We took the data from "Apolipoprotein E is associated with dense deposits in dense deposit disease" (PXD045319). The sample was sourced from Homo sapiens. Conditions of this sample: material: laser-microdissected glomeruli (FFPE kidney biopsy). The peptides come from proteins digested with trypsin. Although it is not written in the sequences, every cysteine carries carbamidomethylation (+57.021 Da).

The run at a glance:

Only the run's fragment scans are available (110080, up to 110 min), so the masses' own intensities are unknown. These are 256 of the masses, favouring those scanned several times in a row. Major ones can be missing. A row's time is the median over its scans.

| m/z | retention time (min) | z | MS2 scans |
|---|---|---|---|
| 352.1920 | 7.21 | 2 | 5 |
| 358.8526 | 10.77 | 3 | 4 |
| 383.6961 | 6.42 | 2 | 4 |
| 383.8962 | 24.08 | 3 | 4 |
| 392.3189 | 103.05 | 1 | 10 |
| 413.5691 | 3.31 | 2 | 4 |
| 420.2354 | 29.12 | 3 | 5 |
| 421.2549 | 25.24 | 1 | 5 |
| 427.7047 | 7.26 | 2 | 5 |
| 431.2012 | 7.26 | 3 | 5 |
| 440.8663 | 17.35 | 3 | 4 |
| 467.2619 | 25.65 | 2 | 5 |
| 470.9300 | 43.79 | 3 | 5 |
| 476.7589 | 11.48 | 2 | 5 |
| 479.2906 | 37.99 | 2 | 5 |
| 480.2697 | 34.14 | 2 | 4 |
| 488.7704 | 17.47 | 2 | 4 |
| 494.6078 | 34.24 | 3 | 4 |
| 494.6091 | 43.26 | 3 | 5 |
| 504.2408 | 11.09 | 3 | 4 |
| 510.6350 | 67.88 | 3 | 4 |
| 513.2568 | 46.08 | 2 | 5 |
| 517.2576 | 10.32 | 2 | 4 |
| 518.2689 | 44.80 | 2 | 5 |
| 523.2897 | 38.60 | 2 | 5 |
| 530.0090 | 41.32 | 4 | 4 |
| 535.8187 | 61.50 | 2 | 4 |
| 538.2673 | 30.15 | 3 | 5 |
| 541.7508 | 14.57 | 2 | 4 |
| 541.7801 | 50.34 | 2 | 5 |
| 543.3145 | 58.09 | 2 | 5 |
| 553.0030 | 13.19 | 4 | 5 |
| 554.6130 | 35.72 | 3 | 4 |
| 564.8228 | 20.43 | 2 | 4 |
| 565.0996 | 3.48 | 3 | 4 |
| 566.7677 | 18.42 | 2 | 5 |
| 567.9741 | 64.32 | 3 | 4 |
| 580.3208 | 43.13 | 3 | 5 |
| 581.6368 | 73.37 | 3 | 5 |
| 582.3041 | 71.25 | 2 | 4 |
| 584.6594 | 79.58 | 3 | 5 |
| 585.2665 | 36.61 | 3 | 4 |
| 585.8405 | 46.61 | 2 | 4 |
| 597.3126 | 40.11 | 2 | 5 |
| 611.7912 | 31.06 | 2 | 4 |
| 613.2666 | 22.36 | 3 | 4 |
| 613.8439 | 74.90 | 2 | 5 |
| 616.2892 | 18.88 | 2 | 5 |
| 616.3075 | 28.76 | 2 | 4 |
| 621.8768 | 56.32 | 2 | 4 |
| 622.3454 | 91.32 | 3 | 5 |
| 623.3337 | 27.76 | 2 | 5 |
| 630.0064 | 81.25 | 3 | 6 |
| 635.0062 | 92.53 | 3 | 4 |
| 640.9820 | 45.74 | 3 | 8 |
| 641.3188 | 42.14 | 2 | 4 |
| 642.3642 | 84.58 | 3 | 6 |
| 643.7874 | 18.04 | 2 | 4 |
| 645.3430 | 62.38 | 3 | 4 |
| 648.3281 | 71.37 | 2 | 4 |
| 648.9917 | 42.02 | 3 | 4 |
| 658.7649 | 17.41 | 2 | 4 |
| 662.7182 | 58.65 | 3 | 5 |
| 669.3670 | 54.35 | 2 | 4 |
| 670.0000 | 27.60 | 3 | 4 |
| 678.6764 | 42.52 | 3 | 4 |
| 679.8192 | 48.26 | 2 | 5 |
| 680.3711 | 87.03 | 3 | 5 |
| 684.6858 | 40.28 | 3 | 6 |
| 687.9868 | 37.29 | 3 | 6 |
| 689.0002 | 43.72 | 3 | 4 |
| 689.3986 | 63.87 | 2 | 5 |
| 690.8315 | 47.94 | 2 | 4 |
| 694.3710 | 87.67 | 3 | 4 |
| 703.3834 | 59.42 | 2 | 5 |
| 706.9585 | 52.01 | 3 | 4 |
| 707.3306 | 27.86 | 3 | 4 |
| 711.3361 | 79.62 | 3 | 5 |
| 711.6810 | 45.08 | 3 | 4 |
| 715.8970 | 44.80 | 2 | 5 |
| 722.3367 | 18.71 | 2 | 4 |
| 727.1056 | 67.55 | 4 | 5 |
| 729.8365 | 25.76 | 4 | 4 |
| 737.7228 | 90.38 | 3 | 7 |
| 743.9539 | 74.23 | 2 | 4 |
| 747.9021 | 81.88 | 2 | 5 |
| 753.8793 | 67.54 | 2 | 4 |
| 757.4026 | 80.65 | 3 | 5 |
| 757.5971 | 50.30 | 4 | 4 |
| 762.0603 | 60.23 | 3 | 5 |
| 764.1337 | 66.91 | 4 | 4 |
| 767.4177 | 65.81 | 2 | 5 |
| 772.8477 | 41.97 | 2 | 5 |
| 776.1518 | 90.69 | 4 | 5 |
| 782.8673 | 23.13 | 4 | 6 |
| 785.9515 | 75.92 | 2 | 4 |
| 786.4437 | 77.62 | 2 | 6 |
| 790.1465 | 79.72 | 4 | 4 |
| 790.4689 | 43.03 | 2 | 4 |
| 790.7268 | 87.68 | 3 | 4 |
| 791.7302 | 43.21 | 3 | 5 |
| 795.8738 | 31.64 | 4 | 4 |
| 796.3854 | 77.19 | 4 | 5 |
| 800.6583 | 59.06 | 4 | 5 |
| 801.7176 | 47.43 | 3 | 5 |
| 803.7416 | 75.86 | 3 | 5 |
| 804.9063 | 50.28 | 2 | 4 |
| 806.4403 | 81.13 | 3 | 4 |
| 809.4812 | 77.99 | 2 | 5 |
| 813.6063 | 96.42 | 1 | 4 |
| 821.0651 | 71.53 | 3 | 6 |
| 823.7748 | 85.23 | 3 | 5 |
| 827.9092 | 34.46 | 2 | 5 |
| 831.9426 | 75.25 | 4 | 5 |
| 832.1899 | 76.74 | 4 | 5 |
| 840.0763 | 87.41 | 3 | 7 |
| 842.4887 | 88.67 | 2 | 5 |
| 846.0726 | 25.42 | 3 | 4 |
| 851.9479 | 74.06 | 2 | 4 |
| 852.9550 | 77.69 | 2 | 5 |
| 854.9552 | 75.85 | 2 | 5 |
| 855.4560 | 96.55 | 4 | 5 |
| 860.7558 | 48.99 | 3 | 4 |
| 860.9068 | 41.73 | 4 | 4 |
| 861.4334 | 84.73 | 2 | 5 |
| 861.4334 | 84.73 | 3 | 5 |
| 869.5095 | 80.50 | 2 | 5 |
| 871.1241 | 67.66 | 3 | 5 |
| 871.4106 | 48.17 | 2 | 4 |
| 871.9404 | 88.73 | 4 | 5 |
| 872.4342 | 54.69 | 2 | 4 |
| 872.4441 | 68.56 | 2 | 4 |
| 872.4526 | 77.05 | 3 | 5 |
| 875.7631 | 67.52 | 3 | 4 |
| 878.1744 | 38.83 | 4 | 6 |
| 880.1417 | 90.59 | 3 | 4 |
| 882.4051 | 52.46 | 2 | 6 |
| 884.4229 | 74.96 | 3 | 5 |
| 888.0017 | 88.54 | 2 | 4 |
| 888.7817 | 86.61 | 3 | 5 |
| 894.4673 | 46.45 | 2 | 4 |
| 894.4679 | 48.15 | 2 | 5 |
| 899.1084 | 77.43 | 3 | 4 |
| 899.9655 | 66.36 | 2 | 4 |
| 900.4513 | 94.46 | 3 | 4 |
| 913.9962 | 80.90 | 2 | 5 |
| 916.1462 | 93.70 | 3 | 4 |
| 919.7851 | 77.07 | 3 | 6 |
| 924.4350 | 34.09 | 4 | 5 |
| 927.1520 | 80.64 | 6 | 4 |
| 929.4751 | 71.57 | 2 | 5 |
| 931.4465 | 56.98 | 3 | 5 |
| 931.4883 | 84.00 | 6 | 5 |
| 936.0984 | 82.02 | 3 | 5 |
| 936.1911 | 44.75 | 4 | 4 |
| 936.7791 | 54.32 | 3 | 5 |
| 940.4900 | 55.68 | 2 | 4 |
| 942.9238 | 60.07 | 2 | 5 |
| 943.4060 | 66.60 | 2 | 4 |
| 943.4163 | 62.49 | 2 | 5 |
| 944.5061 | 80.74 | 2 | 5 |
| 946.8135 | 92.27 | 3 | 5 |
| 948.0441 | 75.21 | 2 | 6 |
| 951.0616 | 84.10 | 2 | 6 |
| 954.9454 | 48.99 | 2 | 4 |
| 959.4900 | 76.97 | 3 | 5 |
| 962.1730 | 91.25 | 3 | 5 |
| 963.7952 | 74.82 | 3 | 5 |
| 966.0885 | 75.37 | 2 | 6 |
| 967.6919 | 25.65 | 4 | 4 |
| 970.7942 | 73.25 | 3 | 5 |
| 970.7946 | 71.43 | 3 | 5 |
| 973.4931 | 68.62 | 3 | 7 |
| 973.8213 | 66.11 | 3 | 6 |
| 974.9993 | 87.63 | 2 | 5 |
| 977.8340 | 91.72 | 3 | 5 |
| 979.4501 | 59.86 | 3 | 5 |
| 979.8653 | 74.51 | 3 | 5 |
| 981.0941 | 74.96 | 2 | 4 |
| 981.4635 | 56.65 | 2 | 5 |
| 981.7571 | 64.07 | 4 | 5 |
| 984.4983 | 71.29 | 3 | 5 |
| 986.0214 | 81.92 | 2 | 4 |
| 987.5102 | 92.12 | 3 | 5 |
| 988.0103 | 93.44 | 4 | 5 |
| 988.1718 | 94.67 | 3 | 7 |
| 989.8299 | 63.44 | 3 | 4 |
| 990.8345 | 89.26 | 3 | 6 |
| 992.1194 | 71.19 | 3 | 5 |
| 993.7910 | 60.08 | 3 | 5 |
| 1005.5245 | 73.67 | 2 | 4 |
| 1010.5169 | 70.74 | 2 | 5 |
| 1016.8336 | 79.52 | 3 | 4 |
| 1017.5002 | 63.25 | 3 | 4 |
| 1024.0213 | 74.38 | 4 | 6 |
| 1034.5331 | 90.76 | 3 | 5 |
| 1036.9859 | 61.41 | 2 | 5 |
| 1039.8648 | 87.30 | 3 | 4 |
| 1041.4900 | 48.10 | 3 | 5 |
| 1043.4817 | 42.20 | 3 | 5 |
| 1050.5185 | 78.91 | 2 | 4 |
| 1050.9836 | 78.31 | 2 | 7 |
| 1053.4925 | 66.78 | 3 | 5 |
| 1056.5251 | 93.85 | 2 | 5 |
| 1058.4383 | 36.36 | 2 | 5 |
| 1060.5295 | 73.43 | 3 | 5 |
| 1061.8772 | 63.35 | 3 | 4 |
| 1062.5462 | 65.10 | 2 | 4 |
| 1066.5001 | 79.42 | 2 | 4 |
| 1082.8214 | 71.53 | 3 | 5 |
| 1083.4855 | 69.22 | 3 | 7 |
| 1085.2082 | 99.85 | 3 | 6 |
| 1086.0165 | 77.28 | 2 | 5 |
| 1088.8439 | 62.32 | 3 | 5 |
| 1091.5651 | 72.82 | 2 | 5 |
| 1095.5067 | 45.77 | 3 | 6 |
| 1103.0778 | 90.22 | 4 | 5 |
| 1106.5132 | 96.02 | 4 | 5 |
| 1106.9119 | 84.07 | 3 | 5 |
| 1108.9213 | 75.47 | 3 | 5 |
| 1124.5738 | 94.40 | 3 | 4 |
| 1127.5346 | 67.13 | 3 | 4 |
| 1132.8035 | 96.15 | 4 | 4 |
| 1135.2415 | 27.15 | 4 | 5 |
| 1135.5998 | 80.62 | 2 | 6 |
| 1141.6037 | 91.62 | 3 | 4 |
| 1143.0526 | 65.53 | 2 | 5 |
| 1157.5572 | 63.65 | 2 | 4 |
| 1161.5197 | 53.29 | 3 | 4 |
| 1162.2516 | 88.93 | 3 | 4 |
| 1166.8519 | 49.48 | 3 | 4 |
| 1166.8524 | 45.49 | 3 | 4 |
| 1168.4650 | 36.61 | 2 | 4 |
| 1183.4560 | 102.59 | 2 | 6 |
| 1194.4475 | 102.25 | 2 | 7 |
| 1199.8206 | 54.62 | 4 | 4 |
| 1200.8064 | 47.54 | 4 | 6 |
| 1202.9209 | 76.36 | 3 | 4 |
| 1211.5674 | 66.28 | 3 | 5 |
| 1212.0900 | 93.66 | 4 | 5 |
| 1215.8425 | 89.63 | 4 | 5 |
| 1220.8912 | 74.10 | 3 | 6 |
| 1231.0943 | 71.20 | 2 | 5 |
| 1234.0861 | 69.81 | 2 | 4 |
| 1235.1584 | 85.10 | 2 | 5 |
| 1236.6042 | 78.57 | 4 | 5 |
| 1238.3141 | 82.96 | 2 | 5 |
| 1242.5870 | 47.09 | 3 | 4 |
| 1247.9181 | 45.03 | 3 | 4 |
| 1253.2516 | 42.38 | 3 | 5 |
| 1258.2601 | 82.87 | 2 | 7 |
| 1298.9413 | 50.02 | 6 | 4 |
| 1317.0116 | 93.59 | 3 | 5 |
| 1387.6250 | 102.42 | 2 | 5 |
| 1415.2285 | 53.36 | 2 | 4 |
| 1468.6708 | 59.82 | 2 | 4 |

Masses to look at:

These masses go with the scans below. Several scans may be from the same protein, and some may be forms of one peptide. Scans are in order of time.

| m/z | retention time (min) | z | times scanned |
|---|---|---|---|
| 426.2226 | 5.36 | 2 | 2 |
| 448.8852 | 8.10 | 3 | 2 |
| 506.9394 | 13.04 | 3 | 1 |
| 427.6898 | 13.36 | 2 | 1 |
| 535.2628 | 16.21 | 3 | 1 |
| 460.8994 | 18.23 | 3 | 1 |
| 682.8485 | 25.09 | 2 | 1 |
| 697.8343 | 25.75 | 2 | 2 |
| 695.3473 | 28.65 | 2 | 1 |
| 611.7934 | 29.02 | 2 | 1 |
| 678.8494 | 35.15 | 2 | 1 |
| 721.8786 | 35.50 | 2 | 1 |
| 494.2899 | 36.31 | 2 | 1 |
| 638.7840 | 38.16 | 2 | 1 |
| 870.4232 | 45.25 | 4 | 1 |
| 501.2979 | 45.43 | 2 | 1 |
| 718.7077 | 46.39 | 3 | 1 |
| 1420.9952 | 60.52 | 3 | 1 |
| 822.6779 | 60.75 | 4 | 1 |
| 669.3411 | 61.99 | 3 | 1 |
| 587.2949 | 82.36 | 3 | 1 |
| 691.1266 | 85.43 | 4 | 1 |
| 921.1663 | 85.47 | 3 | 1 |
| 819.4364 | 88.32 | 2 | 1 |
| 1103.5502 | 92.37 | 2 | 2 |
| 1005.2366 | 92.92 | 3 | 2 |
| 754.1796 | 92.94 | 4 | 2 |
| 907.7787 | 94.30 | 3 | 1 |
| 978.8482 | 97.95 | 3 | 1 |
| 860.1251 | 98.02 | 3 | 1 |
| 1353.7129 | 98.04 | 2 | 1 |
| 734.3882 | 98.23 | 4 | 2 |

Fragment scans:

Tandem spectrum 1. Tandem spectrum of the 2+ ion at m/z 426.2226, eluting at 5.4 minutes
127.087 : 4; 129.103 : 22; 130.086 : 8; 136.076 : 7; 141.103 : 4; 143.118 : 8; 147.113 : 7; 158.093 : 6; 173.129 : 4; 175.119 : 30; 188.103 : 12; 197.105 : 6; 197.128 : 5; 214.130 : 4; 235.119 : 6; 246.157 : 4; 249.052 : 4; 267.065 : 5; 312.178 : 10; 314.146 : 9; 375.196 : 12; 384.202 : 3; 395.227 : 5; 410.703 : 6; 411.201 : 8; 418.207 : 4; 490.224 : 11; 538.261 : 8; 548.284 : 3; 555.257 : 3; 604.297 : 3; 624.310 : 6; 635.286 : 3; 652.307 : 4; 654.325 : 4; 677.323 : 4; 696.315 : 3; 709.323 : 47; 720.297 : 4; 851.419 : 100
Matched peaks:
y1 +R	175.119
y3 +AE	375.196
y4 +Y	538.261
y5 +N	652.307
y6 +G	709.323
b5	548.284
b6 +E	677.323
y1-NH3	158.093
y5-NH3	635.286
imm(Y)	136.076
Ranking:
  K[Methyl]GNYAER: 90%

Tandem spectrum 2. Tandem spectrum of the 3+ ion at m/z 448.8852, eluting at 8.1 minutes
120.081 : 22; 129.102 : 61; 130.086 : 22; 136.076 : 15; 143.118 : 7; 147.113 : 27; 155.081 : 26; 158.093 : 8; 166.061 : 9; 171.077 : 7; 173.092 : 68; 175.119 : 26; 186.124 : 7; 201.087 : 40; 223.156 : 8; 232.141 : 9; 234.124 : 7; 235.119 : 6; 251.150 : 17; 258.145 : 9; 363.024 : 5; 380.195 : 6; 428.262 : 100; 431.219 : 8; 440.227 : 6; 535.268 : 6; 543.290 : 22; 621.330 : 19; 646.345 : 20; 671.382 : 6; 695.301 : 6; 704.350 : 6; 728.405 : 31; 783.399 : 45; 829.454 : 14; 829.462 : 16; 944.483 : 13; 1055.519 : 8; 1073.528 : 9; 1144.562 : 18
Matched peaks:
y1 +R	175.119
y2 +G	232.141
y4 +PV	428.262
y5 +D	543.290
y6 +K	671.382
y7 +G	728.405
y8 +T	829.454
y9 +D	944.483
y10 +E	1073.528
y11 +A	1144.562
b2 +AE	201.087
y1-NH3	158.093
y10-H2O	1055.519
a2	173.092
internal GK	186.124
Ranking:
  AEAEDTGKDPVGR: 99%

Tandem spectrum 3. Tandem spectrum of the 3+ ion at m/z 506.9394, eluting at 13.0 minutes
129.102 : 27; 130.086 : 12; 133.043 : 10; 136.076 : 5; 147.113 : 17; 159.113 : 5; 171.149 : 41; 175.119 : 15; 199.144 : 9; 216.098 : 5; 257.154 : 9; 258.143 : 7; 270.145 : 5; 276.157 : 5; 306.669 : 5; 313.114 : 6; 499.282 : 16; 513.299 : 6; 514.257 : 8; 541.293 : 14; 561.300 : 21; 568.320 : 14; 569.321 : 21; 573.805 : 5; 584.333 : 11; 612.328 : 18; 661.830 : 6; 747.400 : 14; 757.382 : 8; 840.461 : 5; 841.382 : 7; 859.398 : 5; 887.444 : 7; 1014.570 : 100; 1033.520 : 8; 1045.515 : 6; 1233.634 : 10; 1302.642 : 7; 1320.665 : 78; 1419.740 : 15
Matched peaks:
y1 +K	147.113
y2 +E	276.157
y9	1033.520
y10^2 +I	573.805
y11 +S	1233.634
y12 +S	1320.665
y13 +V	1419.740
b2 +VV	199.144
y1-H2O	129.102
y1-NH3	130.086
y2-H2O	258.143
y8-NH3	887.444
a2	171.149
Ranking:
  VVSSIEQK[Methyl]TEGAEK: 65%
  VVSSIEQKTE[Methyl]GAEK: 15%

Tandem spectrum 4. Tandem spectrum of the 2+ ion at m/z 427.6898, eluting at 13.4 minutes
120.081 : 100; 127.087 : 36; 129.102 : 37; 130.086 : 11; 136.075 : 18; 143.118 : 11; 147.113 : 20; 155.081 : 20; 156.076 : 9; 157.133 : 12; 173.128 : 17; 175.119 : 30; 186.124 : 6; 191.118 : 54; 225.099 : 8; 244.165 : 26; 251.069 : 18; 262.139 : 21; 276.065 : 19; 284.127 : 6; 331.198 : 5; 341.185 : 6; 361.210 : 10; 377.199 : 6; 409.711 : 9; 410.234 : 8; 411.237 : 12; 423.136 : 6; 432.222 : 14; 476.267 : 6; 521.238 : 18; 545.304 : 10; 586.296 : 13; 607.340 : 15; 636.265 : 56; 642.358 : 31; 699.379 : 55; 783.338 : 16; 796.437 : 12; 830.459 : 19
Matched peaks:
y1 +K	147.113
y2 +D	262.139
y5 +QDM	636.265
y6 +F	783.338
y1-H2O	129.102
y1-NH3	130.086
a2	191.118
imm(F)	120.081
Ranking:
  AFQDMDK: 85%
  AFDQMDK: 5%

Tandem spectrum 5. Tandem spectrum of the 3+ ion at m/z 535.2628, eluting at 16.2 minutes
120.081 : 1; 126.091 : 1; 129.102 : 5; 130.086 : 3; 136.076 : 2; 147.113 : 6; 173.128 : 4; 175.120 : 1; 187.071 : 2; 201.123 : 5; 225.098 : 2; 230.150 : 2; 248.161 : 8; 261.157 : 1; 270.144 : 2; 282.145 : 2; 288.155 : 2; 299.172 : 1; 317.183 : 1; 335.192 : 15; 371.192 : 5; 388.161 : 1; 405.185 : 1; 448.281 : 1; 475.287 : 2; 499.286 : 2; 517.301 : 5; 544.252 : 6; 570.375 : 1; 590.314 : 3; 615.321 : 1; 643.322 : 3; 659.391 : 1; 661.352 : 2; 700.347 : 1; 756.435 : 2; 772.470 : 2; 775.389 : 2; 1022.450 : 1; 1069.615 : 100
Matched peaks:
y1 +K	147.113
y4 +SQI	475.287
y5 +D	590.314
y6 +A	661.352
y7 +N	775.389
b2 +SH	225.098
b3 +Y	388.161
b4 +K[Formyl]	544.252
b5 +V	643.322
b6 +G	700.347
y1-H2O	129.102
y1-NH3	130.086
a5	615.321
imm(Y)	136.076
Ranking:
  SHYK[Formyl]VGENADSQIK: 90%

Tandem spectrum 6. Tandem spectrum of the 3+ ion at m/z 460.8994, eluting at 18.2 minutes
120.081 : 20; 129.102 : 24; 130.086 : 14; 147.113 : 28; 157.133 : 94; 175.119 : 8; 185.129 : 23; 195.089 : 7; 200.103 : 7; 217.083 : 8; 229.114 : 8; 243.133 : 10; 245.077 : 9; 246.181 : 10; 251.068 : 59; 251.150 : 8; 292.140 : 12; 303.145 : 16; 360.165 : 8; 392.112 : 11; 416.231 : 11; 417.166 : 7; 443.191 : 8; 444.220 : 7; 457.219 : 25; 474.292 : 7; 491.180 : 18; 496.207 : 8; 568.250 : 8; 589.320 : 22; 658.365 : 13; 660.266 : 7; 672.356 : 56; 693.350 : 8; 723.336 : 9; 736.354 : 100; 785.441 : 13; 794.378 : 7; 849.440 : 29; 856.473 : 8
Matched peaks: nothing assigned
Ranking: none found

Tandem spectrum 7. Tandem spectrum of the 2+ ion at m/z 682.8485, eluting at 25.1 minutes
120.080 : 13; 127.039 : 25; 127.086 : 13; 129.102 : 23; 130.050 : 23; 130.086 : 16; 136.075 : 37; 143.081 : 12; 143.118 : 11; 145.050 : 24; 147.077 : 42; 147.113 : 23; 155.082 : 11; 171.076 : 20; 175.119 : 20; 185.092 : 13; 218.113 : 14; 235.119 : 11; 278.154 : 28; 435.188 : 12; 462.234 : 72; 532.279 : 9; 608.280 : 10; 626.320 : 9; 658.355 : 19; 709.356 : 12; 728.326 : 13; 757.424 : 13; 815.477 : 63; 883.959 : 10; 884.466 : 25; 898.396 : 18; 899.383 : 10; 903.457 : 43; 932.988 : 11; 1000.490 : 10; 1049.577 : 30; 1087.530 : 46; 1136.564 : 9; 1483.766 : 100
Matched peaks: nothing assigned
Ranking: no confident match

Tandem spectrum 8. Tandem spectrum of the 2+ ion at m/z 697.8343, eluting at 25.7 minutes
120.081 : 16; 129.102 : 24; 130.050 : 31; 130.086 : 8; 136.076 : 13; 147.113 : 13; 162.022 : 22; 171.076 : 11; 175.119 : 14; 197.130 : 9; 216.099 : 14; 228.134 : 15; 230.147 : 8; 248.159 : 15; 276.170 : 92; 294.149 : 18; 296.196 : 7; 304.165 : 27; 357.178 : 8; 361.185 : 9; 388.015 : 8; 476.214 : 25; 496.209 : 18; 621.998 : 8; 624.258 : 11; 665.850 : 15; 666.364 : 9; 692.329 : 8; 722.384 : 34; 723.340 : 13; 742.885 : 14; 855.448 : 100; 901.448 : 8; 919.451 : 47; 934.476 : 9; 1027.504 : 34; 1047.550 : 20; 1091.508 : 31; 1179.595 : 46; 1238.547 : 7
Matched peaks:
y1 +K	147.113
y2 +M[Oxidation]	294.149
y4 +SD	496.209
y5 +Q	624.258
y6 +V	723.340
y8 +PV	919.451
y10 +GD	1091.508
b2 +K[Formyl]F	304.165
b3 +G	361.185
b4 +D	476.214
y1-NH3	130.086
y8-H2O	901.448
y10-CH4SO	1027.504
a1	129.102
a2	276.170
internal PV	197.130
internal QS	216.099
internal VQ	228.134
internal PVV	296.196
imm(F)	120.081
Ranking:
  K[Formyl]FGDPVVQSDM[Oxidation]K: 90%

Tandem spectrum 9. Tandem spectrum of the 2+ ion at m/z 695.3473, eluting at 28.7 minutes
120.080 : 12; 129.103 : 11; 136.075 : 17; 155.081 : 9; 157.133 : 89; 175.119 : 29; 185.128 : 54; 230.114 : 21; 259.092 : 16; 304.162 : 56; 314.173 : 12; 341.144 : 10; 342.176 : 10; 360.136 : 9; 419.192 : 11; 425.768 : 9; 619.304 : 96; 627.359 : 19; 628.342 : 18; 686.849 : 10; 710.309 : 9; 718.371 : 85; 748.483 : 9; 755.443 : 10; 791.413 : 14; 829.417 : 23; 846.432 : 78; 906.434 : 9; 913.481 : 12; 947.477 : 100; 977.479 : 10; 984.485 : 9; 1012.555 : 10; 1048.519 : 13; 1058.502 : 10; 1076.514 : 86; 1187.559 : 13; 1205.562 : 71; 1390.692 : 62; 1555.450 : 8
Matched peaks:
y1 +R	175.119
y2 +E	304.162
y3 +D	419.192
y5 +SL	619.304
y6 +V	718.371
y7 +Q	846.432
y8 +T	947.477
y9 +E	1076.514
y10 +E	1205.562
b2 +AL	185.128
b3 +E	314.173
y9-H2O	1058.502
y10-H2O	1187.559
a2	157.133
internal TQ	230.114
internal EE	259.092
Ranking:
  ALEETQVSLDER: 99%

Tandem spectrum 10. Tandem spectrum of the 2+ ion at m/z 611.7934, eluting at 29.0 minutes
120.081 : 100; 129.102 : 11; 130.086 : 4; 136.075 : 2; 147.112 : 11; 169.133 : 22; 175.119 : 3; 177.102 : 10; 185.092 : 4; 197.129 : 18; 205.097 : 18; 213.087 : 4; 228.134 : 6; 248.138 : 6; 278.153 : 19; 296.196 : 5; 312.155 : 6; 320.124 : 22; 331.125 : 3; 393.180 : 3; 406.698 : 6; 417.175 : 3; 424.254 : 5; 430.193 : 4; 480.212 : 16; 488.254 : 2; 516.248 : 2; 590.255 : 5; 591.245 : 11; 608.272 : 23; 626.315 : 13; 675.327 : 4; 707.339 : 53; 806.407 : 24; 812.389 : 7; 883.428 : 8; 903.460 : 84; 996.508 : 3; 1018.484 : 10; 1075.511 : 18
Matched peaks:
y1 +K	147.112
y2 +M	278.153
y3 +D	393.180
y4 +S	480.212
y5 +Q	608.272
y6 +V	707.339
y7 +V	806.407
y8 +P	903.460
y9 +D	1018.484
y10 +G	1075.511
b2 +FG	205.097
b3 +D	320.124
b4 +P	417.175
b5 +V	516.248
y1-H2O	129.102
y1-NH3	130.086
y5-H2O	590.255
y5-NH3	591.245
b8-H2O	812.389
a2	177.102
internal PV-CO	169.133
internal DP-CO	185.092
internal PV	197.129
internal DP	213.087
internal PVV	296.196
internal DPV	312.155
internal QSD	331.125
internal PVVQ	424.254
internal VQSD	430.193
internal PVVQSD	626.315
imm(F)	120.081
Ranking:
  FGDPVVQSDMK: 99%
Likely co-fragmented peptide: AGVLAHLEEER (2+, m/z 612.32): y1 175.119, b3 228.134, y5 675.327, y7 883.428, y8 996.508

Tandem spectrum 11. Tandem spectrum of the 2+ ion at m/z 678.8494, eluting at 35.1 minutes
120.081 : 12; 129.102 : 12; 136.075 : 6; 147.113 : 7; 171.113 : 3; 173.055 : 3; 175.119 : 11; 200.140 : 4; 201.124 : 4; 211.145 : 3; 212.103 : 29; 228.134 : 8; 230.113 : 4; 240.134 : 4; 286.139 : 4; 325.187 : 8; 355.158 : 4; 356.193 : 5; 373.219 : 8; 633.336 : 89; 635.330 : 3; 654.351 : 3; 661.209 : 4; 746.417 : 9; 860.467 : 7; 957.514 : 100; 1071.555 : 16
Matched peaks:
y1 +R	175.119
y3 +PT	373.219
y5 +PY	633.336
y6 +I	746.417
y7 +N	860.467
y8 +P	957.514
y9 +N	1071.555
b2 +GD	173.055
b3 +I	286.139
y3-NH3	356.193
internal IN-CO	200.140
internal IP	211.145
internal NP	212.103
internal IN	228.134
internal INP	325.187
imm(Y)	136.075
Ranking:
  GDINPNIPYPTR: 99%

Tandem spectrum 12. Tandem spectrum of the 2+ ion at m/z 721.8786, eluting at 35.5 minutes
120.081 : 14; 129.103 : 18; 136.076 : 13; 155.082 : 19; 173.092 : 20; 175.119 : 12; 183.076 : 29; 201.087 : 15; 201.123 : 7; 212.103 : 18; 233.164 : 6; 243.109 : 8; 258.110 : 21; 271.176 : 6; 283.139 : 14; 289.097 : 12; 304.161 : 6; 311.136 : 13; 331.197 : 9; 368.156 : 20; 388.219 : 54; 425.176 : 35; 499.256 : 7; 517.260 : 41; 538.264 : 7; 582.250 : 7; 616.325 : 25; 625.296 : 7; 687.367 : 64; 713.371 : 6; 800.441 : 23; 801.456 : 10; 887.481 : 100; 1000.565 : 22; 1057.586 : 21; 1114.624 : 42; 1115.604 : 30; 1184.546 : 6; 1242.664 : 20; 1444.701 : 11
Matched peaks:
y3 +PSK	331.197
y4 +G	388.219
y5 +E	517.260
y6 +V	616.325
y7 +A	687.367
y8 +I	800.441
y9 +S	887.481
y10 +L	1000.565
y11 +G	1057.586
y14 +GAG	1242.664
b2 +EA	201.087
b3 +G	258.110
y1-H2O	129.103
y5-H2O	499.256
b2-H2O	183.076
b4-H2O	311.136
b5-H2O	368.156
b6-H2O	425.176
b7-H2O	538.264
b8-H2O	625.296
a2	173.092
precursor-NH3^2	713.371
internal GP	155.082
internal LS	201.123
internal GAGG	243.109
Ranking:
  EAGAGGLSIAVEGPSK: 99%

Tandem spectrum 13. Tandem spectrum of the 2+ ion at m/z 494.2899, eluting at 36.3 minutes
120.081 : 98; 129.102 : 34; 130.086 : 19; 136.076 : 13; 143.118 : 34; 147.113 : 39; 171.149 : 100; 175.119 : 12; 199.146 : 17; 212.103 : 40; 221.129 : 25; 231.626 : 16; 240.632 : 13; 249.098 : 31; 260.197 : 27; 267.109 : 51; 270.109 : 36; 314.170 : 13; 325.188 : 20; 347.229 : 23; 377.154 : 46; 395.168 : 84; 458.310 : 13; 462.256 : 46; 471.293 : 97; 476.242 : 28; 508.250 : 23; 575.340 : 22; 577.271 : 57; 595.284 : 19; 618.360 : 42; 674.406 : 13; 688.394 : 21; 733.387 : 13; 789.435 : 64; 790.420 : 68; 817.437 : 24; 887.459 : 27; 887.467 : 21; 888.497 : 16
Matched peaks:
y1 +K	147.113
y2 +I	260.197
y3 +S	347.229
y4 +D	462.256
y5 +L	575.340
y6 +V	674.406
y7 +D	789.435
y8 +V	888.497
b2 +VV	199.146
b3 +D	314.170
y1-H2O	129.102
y1-NH3	130.086
a2	171.149
Ranking:
  VVDVLDSIK: 99%
Likely co-fragmented peptide: EHQISPGDFPNLK (3+, m/z 494.58): b2 267.109, b3 395.168, y4 471.293, b4 508.250, b5 595.284, y5 618.360, y6 733.387, y8 887.459

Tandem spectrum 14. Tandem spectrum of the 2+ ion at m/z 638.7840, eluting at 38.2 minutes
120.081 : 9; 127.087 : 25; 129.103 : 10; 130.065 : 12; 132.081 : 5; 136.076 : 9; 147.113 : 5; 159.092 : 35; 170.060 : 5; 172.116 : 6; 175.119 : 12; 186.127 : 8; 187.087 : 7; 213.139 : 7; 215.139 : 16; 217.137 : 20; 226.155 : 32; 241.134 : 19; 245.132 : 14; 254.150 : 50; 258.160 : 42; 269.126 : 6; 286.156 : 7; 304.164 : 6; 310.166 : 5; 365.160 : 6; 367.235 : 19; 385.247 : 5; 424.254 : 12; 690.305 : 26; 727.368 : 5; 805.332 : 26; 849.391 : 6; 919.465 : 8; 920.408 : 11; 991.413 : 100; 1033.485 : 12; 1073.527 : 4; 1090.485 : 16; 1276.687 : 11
Matched peaks:
y1 +R	175.119
y2 +E	304.164
y5 +QEE	690.305
y6 +D	805.332
y7 +W	991.413
y8 +V	1090.485
b2 +WV	286.156
a2	258.160
imm(W)	159.092
Ranking:
  WVWDQEEER: 99%

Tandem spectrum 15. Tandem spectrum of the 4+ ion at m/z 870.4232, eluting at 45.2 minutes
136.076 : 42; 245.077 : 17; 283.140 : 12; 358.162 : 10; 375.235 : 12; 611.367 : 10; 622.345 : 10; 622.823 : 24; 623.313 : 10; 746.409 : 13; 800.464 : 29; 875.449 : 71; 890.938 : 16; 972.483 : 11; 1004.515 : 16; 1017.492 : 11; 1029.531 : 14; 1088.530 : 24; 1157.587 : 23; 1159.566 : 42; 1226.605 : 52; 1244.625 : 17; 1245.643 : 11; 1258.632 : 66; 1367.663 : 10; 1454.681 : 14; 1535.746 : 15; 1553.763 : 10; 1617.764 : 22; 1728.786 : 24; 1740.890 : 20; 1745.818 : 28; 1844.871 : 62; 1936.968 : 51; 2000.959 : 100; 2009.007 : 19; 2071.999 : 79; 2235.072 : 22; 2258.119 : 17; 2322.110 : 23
Matched peaks:
y3 +SLR	375.235
y5 +HV	611.367
y11	1367.663
y12 +S	1454.681
y13 +Y	1617.764
y14 +Q	1745.818
y15 +V	1844.871
y16^2 +V	972.483
y17 +G	2000.959
y18 +A	2071.999
y19 +Y	2235.072
y20 +S	2322.110
b2 +DE	245.077
b3 +L	358.162
b6 +VK[Methyl]F	746.409
b7 +E	875.449
b9 +PG	1029.531
b10 +Q	1157.587
b11 +S	1244.625
b11^2	622.823
b14 +YAG	1535.746
y13-CH4SO	1553.763
y14-NH3	1728.786
y17-CH4SO	1936.968
y20-CH4SO	2258.119
b11-H2O	1226.605
b21-H2O^2	1159.566
internal PGQ	283.140
imm(Y)	136.076
Ranking:
  DELVK[Methyl]FEPGQSYAGVVQYSHSQM[Oxidation]QEHVSLR: 80%

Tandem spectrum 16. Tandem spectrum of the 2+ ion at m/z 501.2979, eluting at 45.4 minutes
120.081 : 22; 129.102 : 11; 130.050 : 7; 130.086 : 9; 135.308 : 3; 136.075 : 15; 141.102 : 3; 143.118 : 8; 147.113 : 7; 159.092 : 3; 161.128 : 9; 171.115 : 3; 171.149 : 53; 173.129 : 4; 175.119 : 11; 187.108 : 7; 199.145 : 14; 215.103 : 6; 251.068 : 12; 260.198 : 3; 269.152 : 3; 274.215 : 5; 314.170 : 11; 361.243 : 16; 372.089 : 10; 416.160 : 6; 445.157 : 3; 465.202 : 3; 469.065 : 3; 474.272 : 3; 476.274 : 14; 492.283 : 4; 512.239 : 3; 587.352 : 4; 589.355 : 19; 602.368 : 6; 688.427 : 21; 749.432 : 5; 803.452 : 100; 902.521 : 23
Matched peaks: nothing assigned
Ranking: not identified

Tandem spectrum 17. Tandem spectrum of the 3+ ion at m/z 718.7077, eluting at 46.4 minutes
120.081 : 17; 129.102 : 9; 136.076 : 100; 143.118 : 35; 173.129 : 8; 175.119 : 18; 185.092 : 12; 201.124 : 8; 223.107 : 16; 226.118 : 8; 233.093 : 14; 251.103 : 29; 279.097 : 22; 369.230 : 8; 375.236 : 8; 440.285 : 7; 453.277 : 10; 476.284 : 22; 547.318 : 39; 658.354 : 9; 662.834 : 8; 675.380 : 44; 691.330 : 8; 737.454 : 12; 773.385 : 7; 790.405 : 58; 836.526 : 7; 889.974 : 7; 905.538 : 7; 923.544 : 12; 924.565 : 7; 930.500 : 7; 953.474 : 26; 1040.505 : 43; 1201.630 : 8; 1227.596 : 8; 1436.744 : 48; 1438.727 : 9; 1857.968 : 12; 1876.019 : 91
Matched peaks:
y1 +R	175.119
y3 +SL	375.236
y4 +T	476.284
y5 +A	547.318
y6 +Q	675.380
y7 +D	790.405
y8 +Y	953.474
y9 +S	1040.505
y13	1436.744
y16^2 +SLK[Methyl]	889.974
y17 +P	1876.019
b2 +YD	279.097
b11	1201.630
y6-NH3	658.354
y7-NH3	773.385
a2	251.103
internal SL-CO	173.129
internal PS	185.092
internal SL	201.124
internal PSLK[Methyl]	440.285
imm(Y)	136.076
Ranking:
  YDPSLK[Methyl]PLSVSYDQATSLR: 85%

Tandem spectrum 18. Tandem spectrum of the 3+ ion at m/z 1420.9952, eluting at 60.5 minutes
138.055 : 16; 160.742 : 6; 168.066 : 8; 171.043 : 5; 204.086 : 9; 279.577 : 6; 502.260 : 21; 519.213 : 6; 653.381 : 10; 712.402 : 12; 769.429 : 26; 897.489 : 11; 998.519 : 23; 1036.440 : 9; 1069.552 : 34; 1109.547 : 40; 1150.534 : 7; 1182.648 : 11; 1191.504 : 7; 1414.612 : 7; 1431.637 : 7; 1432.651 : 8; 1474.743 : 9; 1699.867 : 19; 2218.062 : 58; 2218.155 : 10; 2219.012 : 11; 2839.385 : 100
Matched peaks:
y4	502.260
y6 +PL	712.402
y7 +G	769.429
y8 +Q	897.489
y9 +T	998.519
y10 +A	1069.552
y11 +I	1182.648
y13 +EY	1474.743
y15 +PQ	1699.867
y20	2218.062
y20^2	1109.547
b11	1191.504
Ranking:
  LVSM[Oxidation]NEEEGADYINANYIPGYNSPQEYIATQGPLPETR selected as M+1: 75%
  LVSM[Oxidation]NEEEGADYINAN[Deamidated]YIPGYNSPQEYIATQGPLPETR: 5%
  LVSM[Oxidation]NEEEGADYIN[Deamidated]ANYIPGYNSPQEYIATQGPLPETR: 5%

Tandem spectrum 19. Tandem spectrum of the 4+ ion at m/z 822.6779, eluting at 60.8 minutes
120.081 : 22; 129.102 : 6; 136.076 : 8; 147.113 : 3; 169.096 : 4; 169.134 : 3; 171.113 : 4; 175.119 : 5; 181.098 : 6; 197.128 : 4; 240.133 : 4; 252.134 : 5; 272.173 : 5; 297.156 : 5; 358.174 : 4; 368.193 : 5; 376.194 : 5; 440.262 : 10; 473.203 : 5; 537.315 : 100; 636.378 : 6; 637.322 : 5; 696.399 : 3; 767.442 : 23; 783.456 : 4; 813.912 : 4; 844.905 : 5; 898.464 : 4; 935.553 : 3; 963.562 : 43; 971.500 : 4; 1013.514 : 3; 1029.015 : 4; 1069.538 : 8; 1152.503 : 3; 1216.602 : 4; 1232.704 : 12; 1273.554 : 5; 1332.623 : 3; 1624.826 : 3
Matched peaks:
y1 +R	175.119
y2 +P	272.173
y4 +PA	440.262
y5 +P	537.315
y6 +V	636.378
y7 +F	783.456
y8 +D	898.464
y10 +GN	1069.538
y11 +F	1216.602
y15^2	844.905
b8	696.399
b9 +A	767.442
b11 +PV	963.562
b14 +PTA	1232.704
internal PA	169.096
internal PV-CO	169.134
internal GL	171.113
internal PV	197.128
internal PAA	240.133
internal PAAG	297.156
internal PAAGA	368.193
internal PLM[Oxidation]D	473.203
imm(F)	120.081
Ranking:
  KPAAGLSAAPVPTAPAAGAPLM[Oxidation]DFGNDFVPPAPR: 90%

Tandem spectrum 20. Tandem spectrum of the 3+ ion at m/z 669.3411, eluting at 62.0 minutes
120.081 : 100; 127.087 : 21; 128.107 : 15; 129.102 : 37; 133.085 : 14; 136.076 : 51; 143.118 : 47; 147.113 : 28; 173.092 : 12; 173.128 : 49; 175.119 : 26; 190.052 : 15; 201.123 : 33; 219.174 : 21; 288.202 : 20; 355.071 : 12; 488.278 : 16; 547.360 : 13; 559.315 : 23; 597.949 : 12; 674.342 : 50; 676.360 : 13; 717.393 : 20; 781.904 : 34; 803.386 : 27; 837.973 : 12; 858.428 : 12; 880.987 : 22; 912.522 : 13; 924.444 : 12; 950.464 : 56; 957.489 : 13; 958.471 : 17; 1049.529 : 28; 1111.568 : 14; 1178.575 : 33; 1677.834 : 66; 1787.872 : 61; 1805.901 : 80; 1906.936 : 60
Matched peaks:
y1 +R	175.119
y2 +I	288.202
y4 +AE	488.278
y5 +A	559.315
y6 +D	674.342
y7 +E	803.386
y8 +F	950.464
y9 +V	1049.529
y10 +E	1178.575
y12^2 +LK[Methyl]	717.393
y13^2 +E	781.904
y14 +D	1677.834
y15 +Q	1805.901
y16 +T	1906.936
b2 +VT	201.123
b8	957.489
y15-H2O	1787.872
a2	173.128
imm(F)	120.081
Ranking:
  VTQDELK[Methyl]EVFEDAAEIR: 80%

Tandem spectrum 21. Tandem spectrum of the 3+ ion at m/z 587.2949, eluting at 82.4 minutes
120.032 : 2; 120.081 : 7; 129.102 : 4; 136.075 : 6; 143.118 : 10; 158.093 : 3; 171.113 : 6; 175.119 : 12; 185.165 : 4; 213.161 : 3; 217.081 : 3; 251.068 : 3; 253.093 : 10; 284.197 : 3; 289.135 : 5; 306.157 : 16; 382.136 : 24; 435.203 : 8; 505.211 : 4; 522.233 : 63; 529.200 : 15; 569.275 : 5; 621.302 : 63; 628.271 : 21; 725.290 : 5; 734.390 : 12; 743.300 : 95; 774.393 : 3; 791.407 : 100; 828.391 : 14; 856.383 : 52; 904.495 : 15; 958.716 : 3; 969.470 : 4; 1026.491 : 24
Matched peaks:
y1 +R	175.119
y2 +M	306.157
y3 +E	435.203
y4 +S	522.233
y5 +V	621.302
y6 +L	734.390
y7 +G	791.407
y8 +L	904.495
b2 +DH	253.093
b3 +E	382.136
b4 +F	529.200
b5 +V	628.271
b6 +D	743.300
b7 +I	856.383
b8 +L	969.470
b9 +G	1026.491
y1-NH3	158.093
y2-NH3	289.135
y4-NH3	505.211
b6-H2O	725.290
a7	828.391
internal LG-CO	143.118
internal LG	171.113
internal LV-CO	185.165
internal LV	213.161
internal SE	217.081
internal ILG	284.197
imm(F)	120.081
Ranking:
  DHEFVDILGLVSEMR: 99%

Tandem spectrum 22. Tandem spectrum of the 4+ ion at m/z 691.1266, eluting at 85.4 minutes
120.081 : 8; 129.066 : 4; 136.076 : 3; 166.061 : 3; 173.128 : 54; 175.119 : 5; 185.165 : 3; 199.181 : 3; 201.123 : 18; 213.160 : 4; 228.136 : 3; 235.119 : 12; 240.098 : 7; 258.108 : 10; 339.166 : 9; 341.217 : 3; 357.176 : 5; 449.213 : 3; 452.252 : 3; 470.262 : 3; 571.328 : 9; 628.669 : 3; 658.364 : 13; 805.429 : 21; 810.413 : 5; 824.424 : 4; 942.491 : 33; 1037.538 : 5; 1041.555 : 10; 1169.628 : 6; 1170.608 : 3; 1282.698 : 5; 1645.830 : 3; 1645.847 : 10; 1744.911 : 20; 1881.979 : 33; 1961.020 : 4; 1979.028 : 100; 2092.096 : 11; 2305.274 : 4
Matched peaks:
y1 +R	175.119
y4 +PIW	571.328
y5 +S	658.364
y6 +F	805.429
y7 +H	942.491
y8 +V	1041.555
y9 +Q	1169.628
y10 +L	1282.698
y13 +DTF	1645.847
y14 +V	1744.911
y15 +H	1881.979
y16 +P	1979.028
y17 +L	2092.096
b2 +SL	201.123
y16-H2O	1961.020
y17-H2O^2	1037.538
a2	173.128
internal VL-CO	185.165
internal VL	213.160
internal QV	228.136
internal PH	235.119
internal EQ-H2O	240.098
internal EQ	258.108
internal EQV-H2O	339.166
internal QVL	341.217
internal EQV	357.176
internal PHVD	449.213
internal LEQV	470.262
imm(F)	120.081
Ranking:
  SLEQVLLPHVDTFLQVHFSPIWR: 99%

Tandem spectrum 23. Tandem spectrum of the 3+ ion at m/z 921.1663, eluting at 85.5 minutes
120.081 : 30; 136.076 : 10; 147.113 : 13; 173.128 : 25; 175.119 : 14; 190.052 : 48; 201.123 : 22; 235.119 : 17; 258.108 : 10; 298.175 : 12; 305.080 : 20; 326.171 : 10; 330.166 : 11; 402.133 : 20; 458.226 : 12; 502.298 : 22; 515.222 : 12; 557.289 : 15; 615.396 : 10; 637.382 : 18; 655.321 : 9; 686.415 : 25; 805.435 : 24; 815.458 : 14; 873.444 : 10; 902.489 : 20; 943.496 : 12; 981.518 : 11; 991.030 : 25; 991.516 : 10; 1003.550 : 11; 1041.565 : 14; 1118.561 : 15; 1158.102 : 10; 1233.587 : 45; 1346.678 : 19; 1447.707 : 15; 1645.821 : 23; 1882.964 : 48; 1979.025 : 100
The same neutral mass as scan 22, in a different charge state and at about the same time. Shared peaks include scan 22's b2, y1, y6, y8 and y16.
Matched peaks:
y1 +R	175.119
y6	805.435
y8 +VH	1041.565
y16	1979.025
b2 +SL	201.123
b3 +E	330.166
b4 +Q	458.226
b5 +V	557.289
a2	173.128
internal SPI	298.175
imm(F)	120.081
Ranking:
  SLEQVLLPHVDTFLQVHFSPIWR: 90%

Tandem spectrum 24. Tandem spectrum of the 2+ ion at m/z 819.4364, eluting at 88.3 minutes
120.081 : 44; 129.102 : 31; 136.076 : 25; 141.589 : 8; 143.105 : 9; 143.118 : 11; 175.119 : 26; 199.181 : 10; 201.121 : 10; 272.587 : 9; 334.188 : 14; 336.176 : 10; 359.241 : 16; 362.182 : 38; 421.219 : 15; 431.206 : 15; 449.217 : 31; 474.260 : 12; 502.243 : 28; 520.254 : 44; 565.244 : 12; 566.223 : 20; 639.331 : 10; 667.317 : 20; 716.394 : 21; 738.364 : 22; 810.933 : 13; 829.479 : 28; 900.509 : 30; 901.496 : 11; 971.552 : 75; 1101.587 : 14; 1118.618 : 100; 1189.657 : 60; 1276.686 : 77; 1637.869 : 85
Matched peaks:
y1 +R	175.119
y3 +AL	359.241
y4 +D	474.260
y6 +LE	716.394
y7 +L	829.479
y8 +A	900.509
y9 +A	971.552
y10 +F	1118.618
y11 +A	1189.657
y12 +S	1276.686
b3 +[Gln->pyro-Glu]-QLH	362.182
b4 +S	449.217
b5 +A	520.254
b6 +F	667.317
b7 +A	738.364
y10-NH3	1101.587
b4-H2O	431.206
b5-H2O	502.243
a3	334.188
a4	421.219
precursor-NH3^2	810.933
precursor	1637.869
imm(F)	120.081
Ranking:
  [Gln->pyro-Glu]-QLHSAFAALLEDALR: 99%

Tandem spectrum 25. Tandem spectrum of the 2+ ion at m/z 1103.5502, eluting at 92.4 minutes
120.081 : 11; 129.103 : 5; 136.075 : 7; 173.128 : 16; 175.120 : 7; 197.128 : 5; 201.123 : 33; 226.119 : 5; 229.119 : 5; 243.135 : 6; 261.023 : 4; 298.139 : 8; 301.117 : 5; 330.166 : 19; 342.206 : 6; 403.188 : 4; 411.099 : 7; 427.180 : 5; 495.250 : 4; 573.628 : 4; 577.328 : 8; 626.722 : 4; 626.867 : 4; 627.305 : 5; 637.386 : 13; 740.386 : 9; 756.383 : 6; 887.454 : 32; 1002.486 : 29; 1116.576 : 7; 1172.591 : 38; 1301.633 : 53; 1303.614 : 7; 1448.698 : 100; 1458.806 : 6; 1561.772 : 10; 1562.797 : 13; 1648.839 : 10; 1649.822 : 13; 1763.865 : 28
Matched peaks:
y1 +R	175.120
y5	577.328
y6 +Y	740.386
y7 +F	887.454
y8 +D	1002.486
y10 +GI	1172.591
y11 +E	1301.633
y12 +F	1448.698
y13 +L	1561.772
y15 +DS	1763.865
b2 +SL	201.123
b3 +E	330.166
b6-H2O	627.305
a2	173.128
internal ID	229.119
internal LE	243.135
imm(F)	120.081
imm(Y)	136.075
Ranking:
  SLEIDSLFEGIDFYTSITR: 99%

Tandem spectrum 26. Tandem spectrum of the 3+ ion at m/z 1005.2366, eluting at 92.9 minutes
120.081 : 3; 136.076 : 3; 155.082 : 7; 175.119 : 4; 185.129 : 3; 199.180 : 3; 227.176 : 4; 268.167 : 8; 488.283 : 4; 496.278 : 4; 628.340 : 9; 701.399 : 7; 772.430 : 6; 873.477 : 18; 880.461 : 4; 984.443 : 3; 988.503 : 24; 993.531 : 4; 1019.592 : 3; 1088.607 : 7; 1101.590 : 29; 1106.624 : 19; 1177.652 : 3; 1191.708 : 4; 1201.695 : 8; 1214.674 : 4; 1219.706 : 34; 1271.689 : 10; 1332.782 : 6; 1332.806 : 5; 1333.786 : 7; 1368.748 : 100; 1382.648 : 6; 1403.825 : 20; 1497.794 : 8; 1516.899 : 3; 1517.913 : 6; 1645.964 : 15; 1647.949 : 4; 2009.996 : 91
Matched peaks:
y1 +R	175.119
y4 +EAL	488.283
y6 +NV	701.399
y7 +A	772.430
y8 +T	873.477
y9 +D	988.503
y10 +L	1101.590
y11 +I	1214.674
y12 +G	1271.689
y13 +P	1368.748
y14 +E	1497.794
b2 +LL	227.176
b9	1019.592
b10 +S	1106.624
b11 +L	1219.706
b12 +L	1332.782
b13 +A	1403.825
b14 +L	1516.899
b15 +E	1645.964
b10-H2O	1088.607
b11-H2O	1201.695
a2	199.180
a11	1191.708
internal PG	155.082
internal LA	185.129
internal PGI	268.167
internal PGILD	496.278
b12 isotope	1333.786
Ranking:
  LLLLDLSHNSLLALEPGILDTANVEALR: 99%

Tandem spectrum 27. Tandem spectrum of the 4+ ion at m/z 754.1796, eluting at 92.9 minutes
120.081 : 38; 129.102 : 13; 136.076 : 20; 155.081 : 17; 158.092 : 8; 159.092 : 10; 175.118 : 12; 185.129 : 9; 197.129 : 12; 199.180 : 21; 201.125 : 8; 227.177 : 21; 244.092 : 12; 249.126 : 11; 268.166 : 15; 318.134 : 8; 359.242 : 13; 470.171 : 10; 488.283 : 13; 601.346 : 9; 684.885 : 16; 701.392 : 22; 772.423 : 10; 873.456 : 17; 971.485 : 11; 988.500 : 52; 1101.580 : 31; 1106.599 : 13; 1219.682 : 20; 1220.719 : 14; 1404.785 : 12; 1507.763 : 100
Same neutral mass as scan 26, in a different charge state and at about the same time. Recurring here: that scan's b10, b11, y1, y4, y6, y7, y9 and y10.
Matched peaks:
y1 +R	175.118
y3 +AL	359.242
y4 +E	488.283
y6 +NV	701.392
y7 +A	772.423
y9 +DT	988.500
y10 +L	1101.580
y13^2 +PGI	684.885
b2 +LL	227.177
b10	1106.599
b11 +L	1219.682
y1-NH3	158.092
y9-NH3	971.485
b11-H2O^2	601.346
a2	199.180
internal PG	155.081
internal LA	185.129
internal PGI	268.166
Ranking:
  LLLLDLSHNSLLALEPGILDTANVEALR: 90%

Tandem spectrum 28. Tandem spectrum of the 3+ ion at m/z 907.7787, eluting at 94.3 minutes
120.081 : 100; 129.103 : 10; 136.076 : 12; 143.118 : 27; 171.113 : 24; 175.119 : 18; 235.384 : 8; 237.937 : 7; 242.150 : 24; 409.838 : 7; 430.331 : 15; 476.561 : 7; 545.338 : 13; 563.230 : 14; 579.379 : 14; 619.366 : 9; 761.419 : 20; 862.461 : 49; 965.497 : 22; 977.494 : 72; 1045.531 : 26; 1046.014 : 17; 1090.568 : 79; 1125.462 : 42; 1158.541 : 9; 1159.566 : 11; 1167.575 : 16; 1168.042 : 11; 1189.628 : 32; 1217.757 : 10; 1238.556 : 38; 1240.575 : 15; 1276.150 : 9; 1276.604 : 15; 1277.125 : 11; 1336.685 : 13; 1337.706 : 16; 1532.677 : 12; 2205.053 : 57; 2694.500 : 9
Matched peaks:
y1 +R	175.119
y5	545.338
y7 +SE	761.419
y8 +T	862.461
y9 +D	977.494
y10 +L	1090.568
y11 +V	1189.628
y12 +F	1336.685
y17^2	965.497
y18^2 +C	1045.531
y19 +D	2205.053
y21^2 +FQ	1240.575
b2 +AV	171.113
b3 +A	242.150
b10	1125.462
b11 +L	1238.556
b13 +FF	1532.677
y20-NH3^2	1158.541
a2	143.118
imm(F)	120.081
Ranking:
  AVAFQDCPVDLFFVLDTSESVALR and a sodium ion in place of a proton (+21.982 Da), position not fixed by the fragments: 90%

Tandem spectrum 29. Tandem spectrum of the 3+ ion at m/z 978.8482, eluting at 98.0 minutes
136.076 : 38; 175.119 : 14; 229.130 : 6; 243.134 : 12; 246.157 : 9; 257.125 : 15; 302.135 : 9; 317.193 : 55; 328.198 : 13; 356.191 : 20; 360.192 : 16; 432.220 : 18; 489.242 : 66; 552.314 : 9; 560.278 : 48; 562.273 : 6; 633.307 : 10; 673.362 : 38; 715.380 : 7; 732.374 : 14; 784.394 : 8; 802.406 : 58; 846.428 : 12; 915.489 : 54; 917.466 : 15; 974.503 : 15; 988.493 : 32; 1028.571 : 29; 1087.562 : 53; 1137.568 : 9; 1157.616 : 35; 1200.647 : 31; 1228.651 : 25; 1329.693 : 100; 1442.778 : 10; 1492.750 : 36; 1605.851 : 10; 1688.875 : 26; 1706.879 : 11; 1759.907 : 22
Matched peaks:
y1 +R	175.119
y2 +A	246.157
y3 +A	317.193
y4 +N[Deamidated]	432.220
y5 +G	489.242
y6 +A	560.278
y7 +L	673.362
y8 +E	802.406
y9 +L	915.489
y10 +I	1028.571
y11 +E	1157.616
y12 +A	1228.651
y14 +LT	1442.778
b5	356.191
b7 +PV	552.314
b8 +Y	715.380
b11 +MAA	988.493
b12 +V	1087.562
b13 +L	1200.647
b14 +E	1329.693
b15 +Y	1492.750
b17 +LT	1706.879
y2-NH3	229.130
y8-H2O	784.394
b17-H2O	1688.875
b18-H2O	1759.907
a5	328.198
internal LE	243.134
internal GAGA	257.125
internal TAE	302.135
internal PVY	360.192
internal PVYMA	562.273
internal PVYMAA	633.307
imm(Y)	136.076
Ranking:
  VGAGAPVYMAAVLEYLTAEILELAGN[Deamidated]AAR: 99%

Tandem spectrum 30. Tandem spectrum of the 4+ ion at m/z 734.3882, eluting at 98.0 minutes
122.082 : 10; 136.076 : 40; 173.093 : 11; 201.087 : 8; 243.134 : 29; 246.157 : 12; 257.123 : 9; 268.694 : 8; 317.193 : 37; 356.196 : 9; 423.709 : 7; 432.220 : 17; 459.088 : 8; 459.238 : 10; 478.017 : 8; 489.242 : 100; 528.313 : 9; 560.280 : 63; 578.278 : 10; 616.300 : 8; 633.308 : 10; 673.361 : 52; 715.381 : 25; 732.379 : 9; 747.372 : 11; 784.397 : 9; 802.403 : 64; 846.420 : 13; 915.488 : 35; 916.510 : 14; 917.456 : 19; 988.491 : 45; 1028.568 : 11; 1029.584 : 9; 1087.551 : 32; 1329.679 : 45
Same neutral mass as scan 29, at another charge and at about the same time. Recurring here: scan 29's y3, y4, y5, y6, y7, y8, y9 and y10.
Matched peaks:
y2 +AR	246.157
y3 +A	317.193
y4 +N[Deamidated]	432.220
y5 +G	489.242
y6 +A	560.280
y7 +L	673.361
y8 +E	802.403
y9 +L	915.488
y10 +I	1028.568
b5	356.196
b8 +PVY	715.381
b9 +M	846.420
b10 +A	917.456
b11 +A	988.491
b12 +V	1087.551
b14 +LE	1329.679
y8-H2O	784.397
internal TA	173.093
internal AE	201.087
internal LE	243.134
internal GAGA	257.123
internal PVYMAA	633.308
imm(Y)	136.076
Ranking:
  VGAGAPVYMAAVLEYLTAEILELAGN[Deamidated]AAR: 99%

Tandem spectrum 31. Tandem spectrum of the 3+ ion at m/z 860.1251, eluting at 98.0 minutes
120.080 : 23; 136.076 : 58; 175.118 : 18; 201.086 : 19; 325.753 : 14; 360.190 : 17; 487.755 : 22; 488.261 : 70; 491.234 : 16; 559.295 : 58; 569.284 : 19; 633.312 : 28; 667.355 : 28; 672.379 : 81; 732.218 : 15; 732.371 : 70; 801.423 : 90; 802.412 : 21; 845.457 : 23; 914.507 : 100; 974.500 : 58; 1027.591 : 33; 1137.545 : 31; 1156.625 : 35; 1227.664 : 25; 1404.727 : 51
Matched peaks:
y1 +R	175.118
y5	488.261
y6 +A	559.295
y7 +L	672.379
y8 +E	801.423
y9 +L	914.507
y10 +I	1027.591
y11 +E	1156.625
y12 +A	1227.664
b3 +PVY	360.190
b4 +M	491.234
b6 +AA	633.312
b7 +V	732.371
b8 +L	845.457
b9 +E	974.500
b10 +Y	1137.545
b13-H2O	1404.727
internal AE	201.086
imm(Y)	136.076
Ranking:
  PVYMAAVLEYLTAEILELAGNAAR: 99%

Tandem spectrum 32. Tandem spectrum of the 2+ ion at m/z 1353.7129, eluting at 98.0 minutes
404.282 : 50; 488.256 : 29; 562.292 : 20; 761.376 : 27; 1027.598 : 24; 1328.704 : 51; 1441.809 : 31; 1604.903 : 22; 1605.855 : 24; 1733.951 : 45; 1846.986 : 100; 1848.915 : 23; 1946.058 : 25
Compared with scan 31, the neutral mass is about 128.06 Da heavier. The peaks in common include that scan's y10. Shifted by that mass: scan 31's b3 to 488.256 (b5 here), b6 to 761.376 (b8 here).
Matched peaks:
y10	1027.598
y13 +TAE	1328.704
y14 +L	1441.809
y15 +Y	1604.903
y16 +E	1733.951
y17 +L	1846.986
y18 +V	1946.058
b5	488.256
b8 +MAA	761.376
Ranking:
  GAPVYMAAVLEYLTAEILELAGNAAR: 60%

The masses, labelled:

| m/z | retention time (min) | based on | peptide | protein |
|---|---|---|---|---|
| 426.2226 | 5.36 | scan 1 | K[Methyl]GNYAER | H2AC18 (or a close relative) |
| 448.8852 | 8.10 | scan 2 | AEAEDTGKDPVGR | MMRN2 |
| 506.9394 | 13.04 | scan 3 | VVSSIEQK[Methyl]TEGAEK (uncertain) | YWHAZ, if the peptide is right |
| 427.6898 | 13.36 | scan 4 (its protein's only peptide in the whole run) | AFQDMDK | TSHZ2 (rests on one peptide) |
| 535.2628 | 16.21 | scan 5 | SHYK[Formyl]VGENADSQIK | H1-0 |
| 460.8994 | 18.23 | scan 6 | unassigned | - |
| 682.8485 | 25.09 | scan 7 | unassigned | - |
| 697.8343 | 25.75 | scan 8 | K[Formyl]FGDPVVQSDM[Oxidation]K | HSPA1A |
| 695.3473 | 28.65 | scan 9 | ALEETQVSLDER | MMRN2 |
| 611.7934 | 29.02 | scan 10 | FGDPVVQSDMK | HSPA1A |
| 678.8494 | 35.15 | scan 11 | GDINPNIPYPTR | CPT1A |
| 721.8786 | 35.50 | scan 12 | EAGAGGLSIAVEGPSK | FLNB (or a close relative) |
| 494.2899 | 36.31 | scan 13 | VVDVLDSIK | CA2 |
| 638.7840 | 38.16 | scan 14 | WVWDQEEER | LMO7 |
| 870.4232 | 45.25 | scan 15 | DELVK[Methyl]FEPGQSYAGVVQYSHSQM[Oxidation]QEHVSLR (uncertain) | COL6A1, if the peptide is right |
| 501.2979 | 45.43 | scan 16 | unassigned | - |
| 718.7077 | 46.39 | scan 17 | YDPSLK[Methyl]PLSVSYDQATSLR | CA2 |
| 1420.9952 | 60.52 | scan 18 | LVSM[Oxidation]NEEEGADYINANYIPGYNSPQEYIATQGPLPETR selected as M+1 (uncertain) | PTPRO |
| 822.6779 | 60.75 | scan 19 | KPAAGLSAAPVPTAPAAGAPLM[Oxidation]DFGNDFVPPAPR | RTN4 |
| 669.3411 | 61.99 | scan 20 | VTQDELK[Methyl]EVFEDAAEIR (uncertain) | NCL, if the peptide is right |
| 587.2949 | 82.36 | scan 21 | DHEFVDILGLVSEMR | PTPRO |
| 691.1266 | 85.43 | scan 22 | SLEQVLLPHVDTFLQVHFSPIWR | MMRN2 |
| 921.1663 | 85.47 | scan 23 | SLEQVLLPHVDTFLQVHFSPIWR | MMRN2 |
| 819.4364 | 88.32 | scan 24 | [Gln->pyro-Glu]-QLHSAFAALLEDALR | MMRN2 |
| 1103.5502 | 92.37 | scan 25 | SLEIDSLFEGIDFYTSITR | HSPA1A |
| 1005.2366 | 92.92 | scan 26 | LLLLDLSHNSLLALEPGILDTANVEALR | VASN |
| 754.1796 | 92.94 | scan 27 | LLLLDLSHNSLLALEPGILDTANVEALR | VASN |
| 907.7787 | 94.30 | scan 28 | AVAFQDCPVDLFFVLDTSESVALR + a sodium ion in place of a proton (+21.982 Da) (site open) | COL6A1 |
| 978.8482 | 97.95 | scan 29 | VGAGAPVYMAAVLEYLTAEILELAGN[Deamidated]AAR | H2AC18 (or a close relative) |
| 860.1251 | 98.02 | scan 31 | PVYMAAVLEYLTAEILELAGNAAR | H2AC18 (or a close relative) |
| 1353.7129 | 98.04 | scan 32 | GAPVYMAAVLEYLTAEILELAGNAAR (uncertain) | H2AC18 (or a close relative), if the peptide is right |
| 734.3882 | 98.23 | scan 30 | VGAGAPVYMAAVLEYLTAEILELAGN[Deamidated]AAR | H2AC18 (or a close relative) |

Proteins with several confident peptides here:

- Scans 1, 29, 30 and 31: 3 peptides of Histone H2A type 2-A (H2AC18, Q6FI13). These scans cover residues 37-72 of its 130 residues. Each could also come from a close relative. Scan 32 may belong here too.
- Scans 2, 9, 22, 23 and 24: 4 peptides of Multimerin-2 (MMRN2, Q9H8L6). These scans cover residues 43-55, 224-246, 514-525 and 591-605 of its 949 residues.
- Scans 8, 10 and 25: 3 peptides of Heat shock 70 kDa protein 1A (HSPA1A, P0DMV8). These scans cover residues 77-88 and 281-299 of its 641 residues.
- Scans 13 and 17: 2 peptides of Carbonic anhydrase 2 (CA2, P00918). These scans cover residues 40-58 and 159-167 of its 260 residues.
- Scans 18 and 21: 2 peptides of Receptor-type tyrosine-protein phosphatase O (PTPRO, Q16827). These scans cover residues 981-1018 and 1158-1172 of its 1216 residues.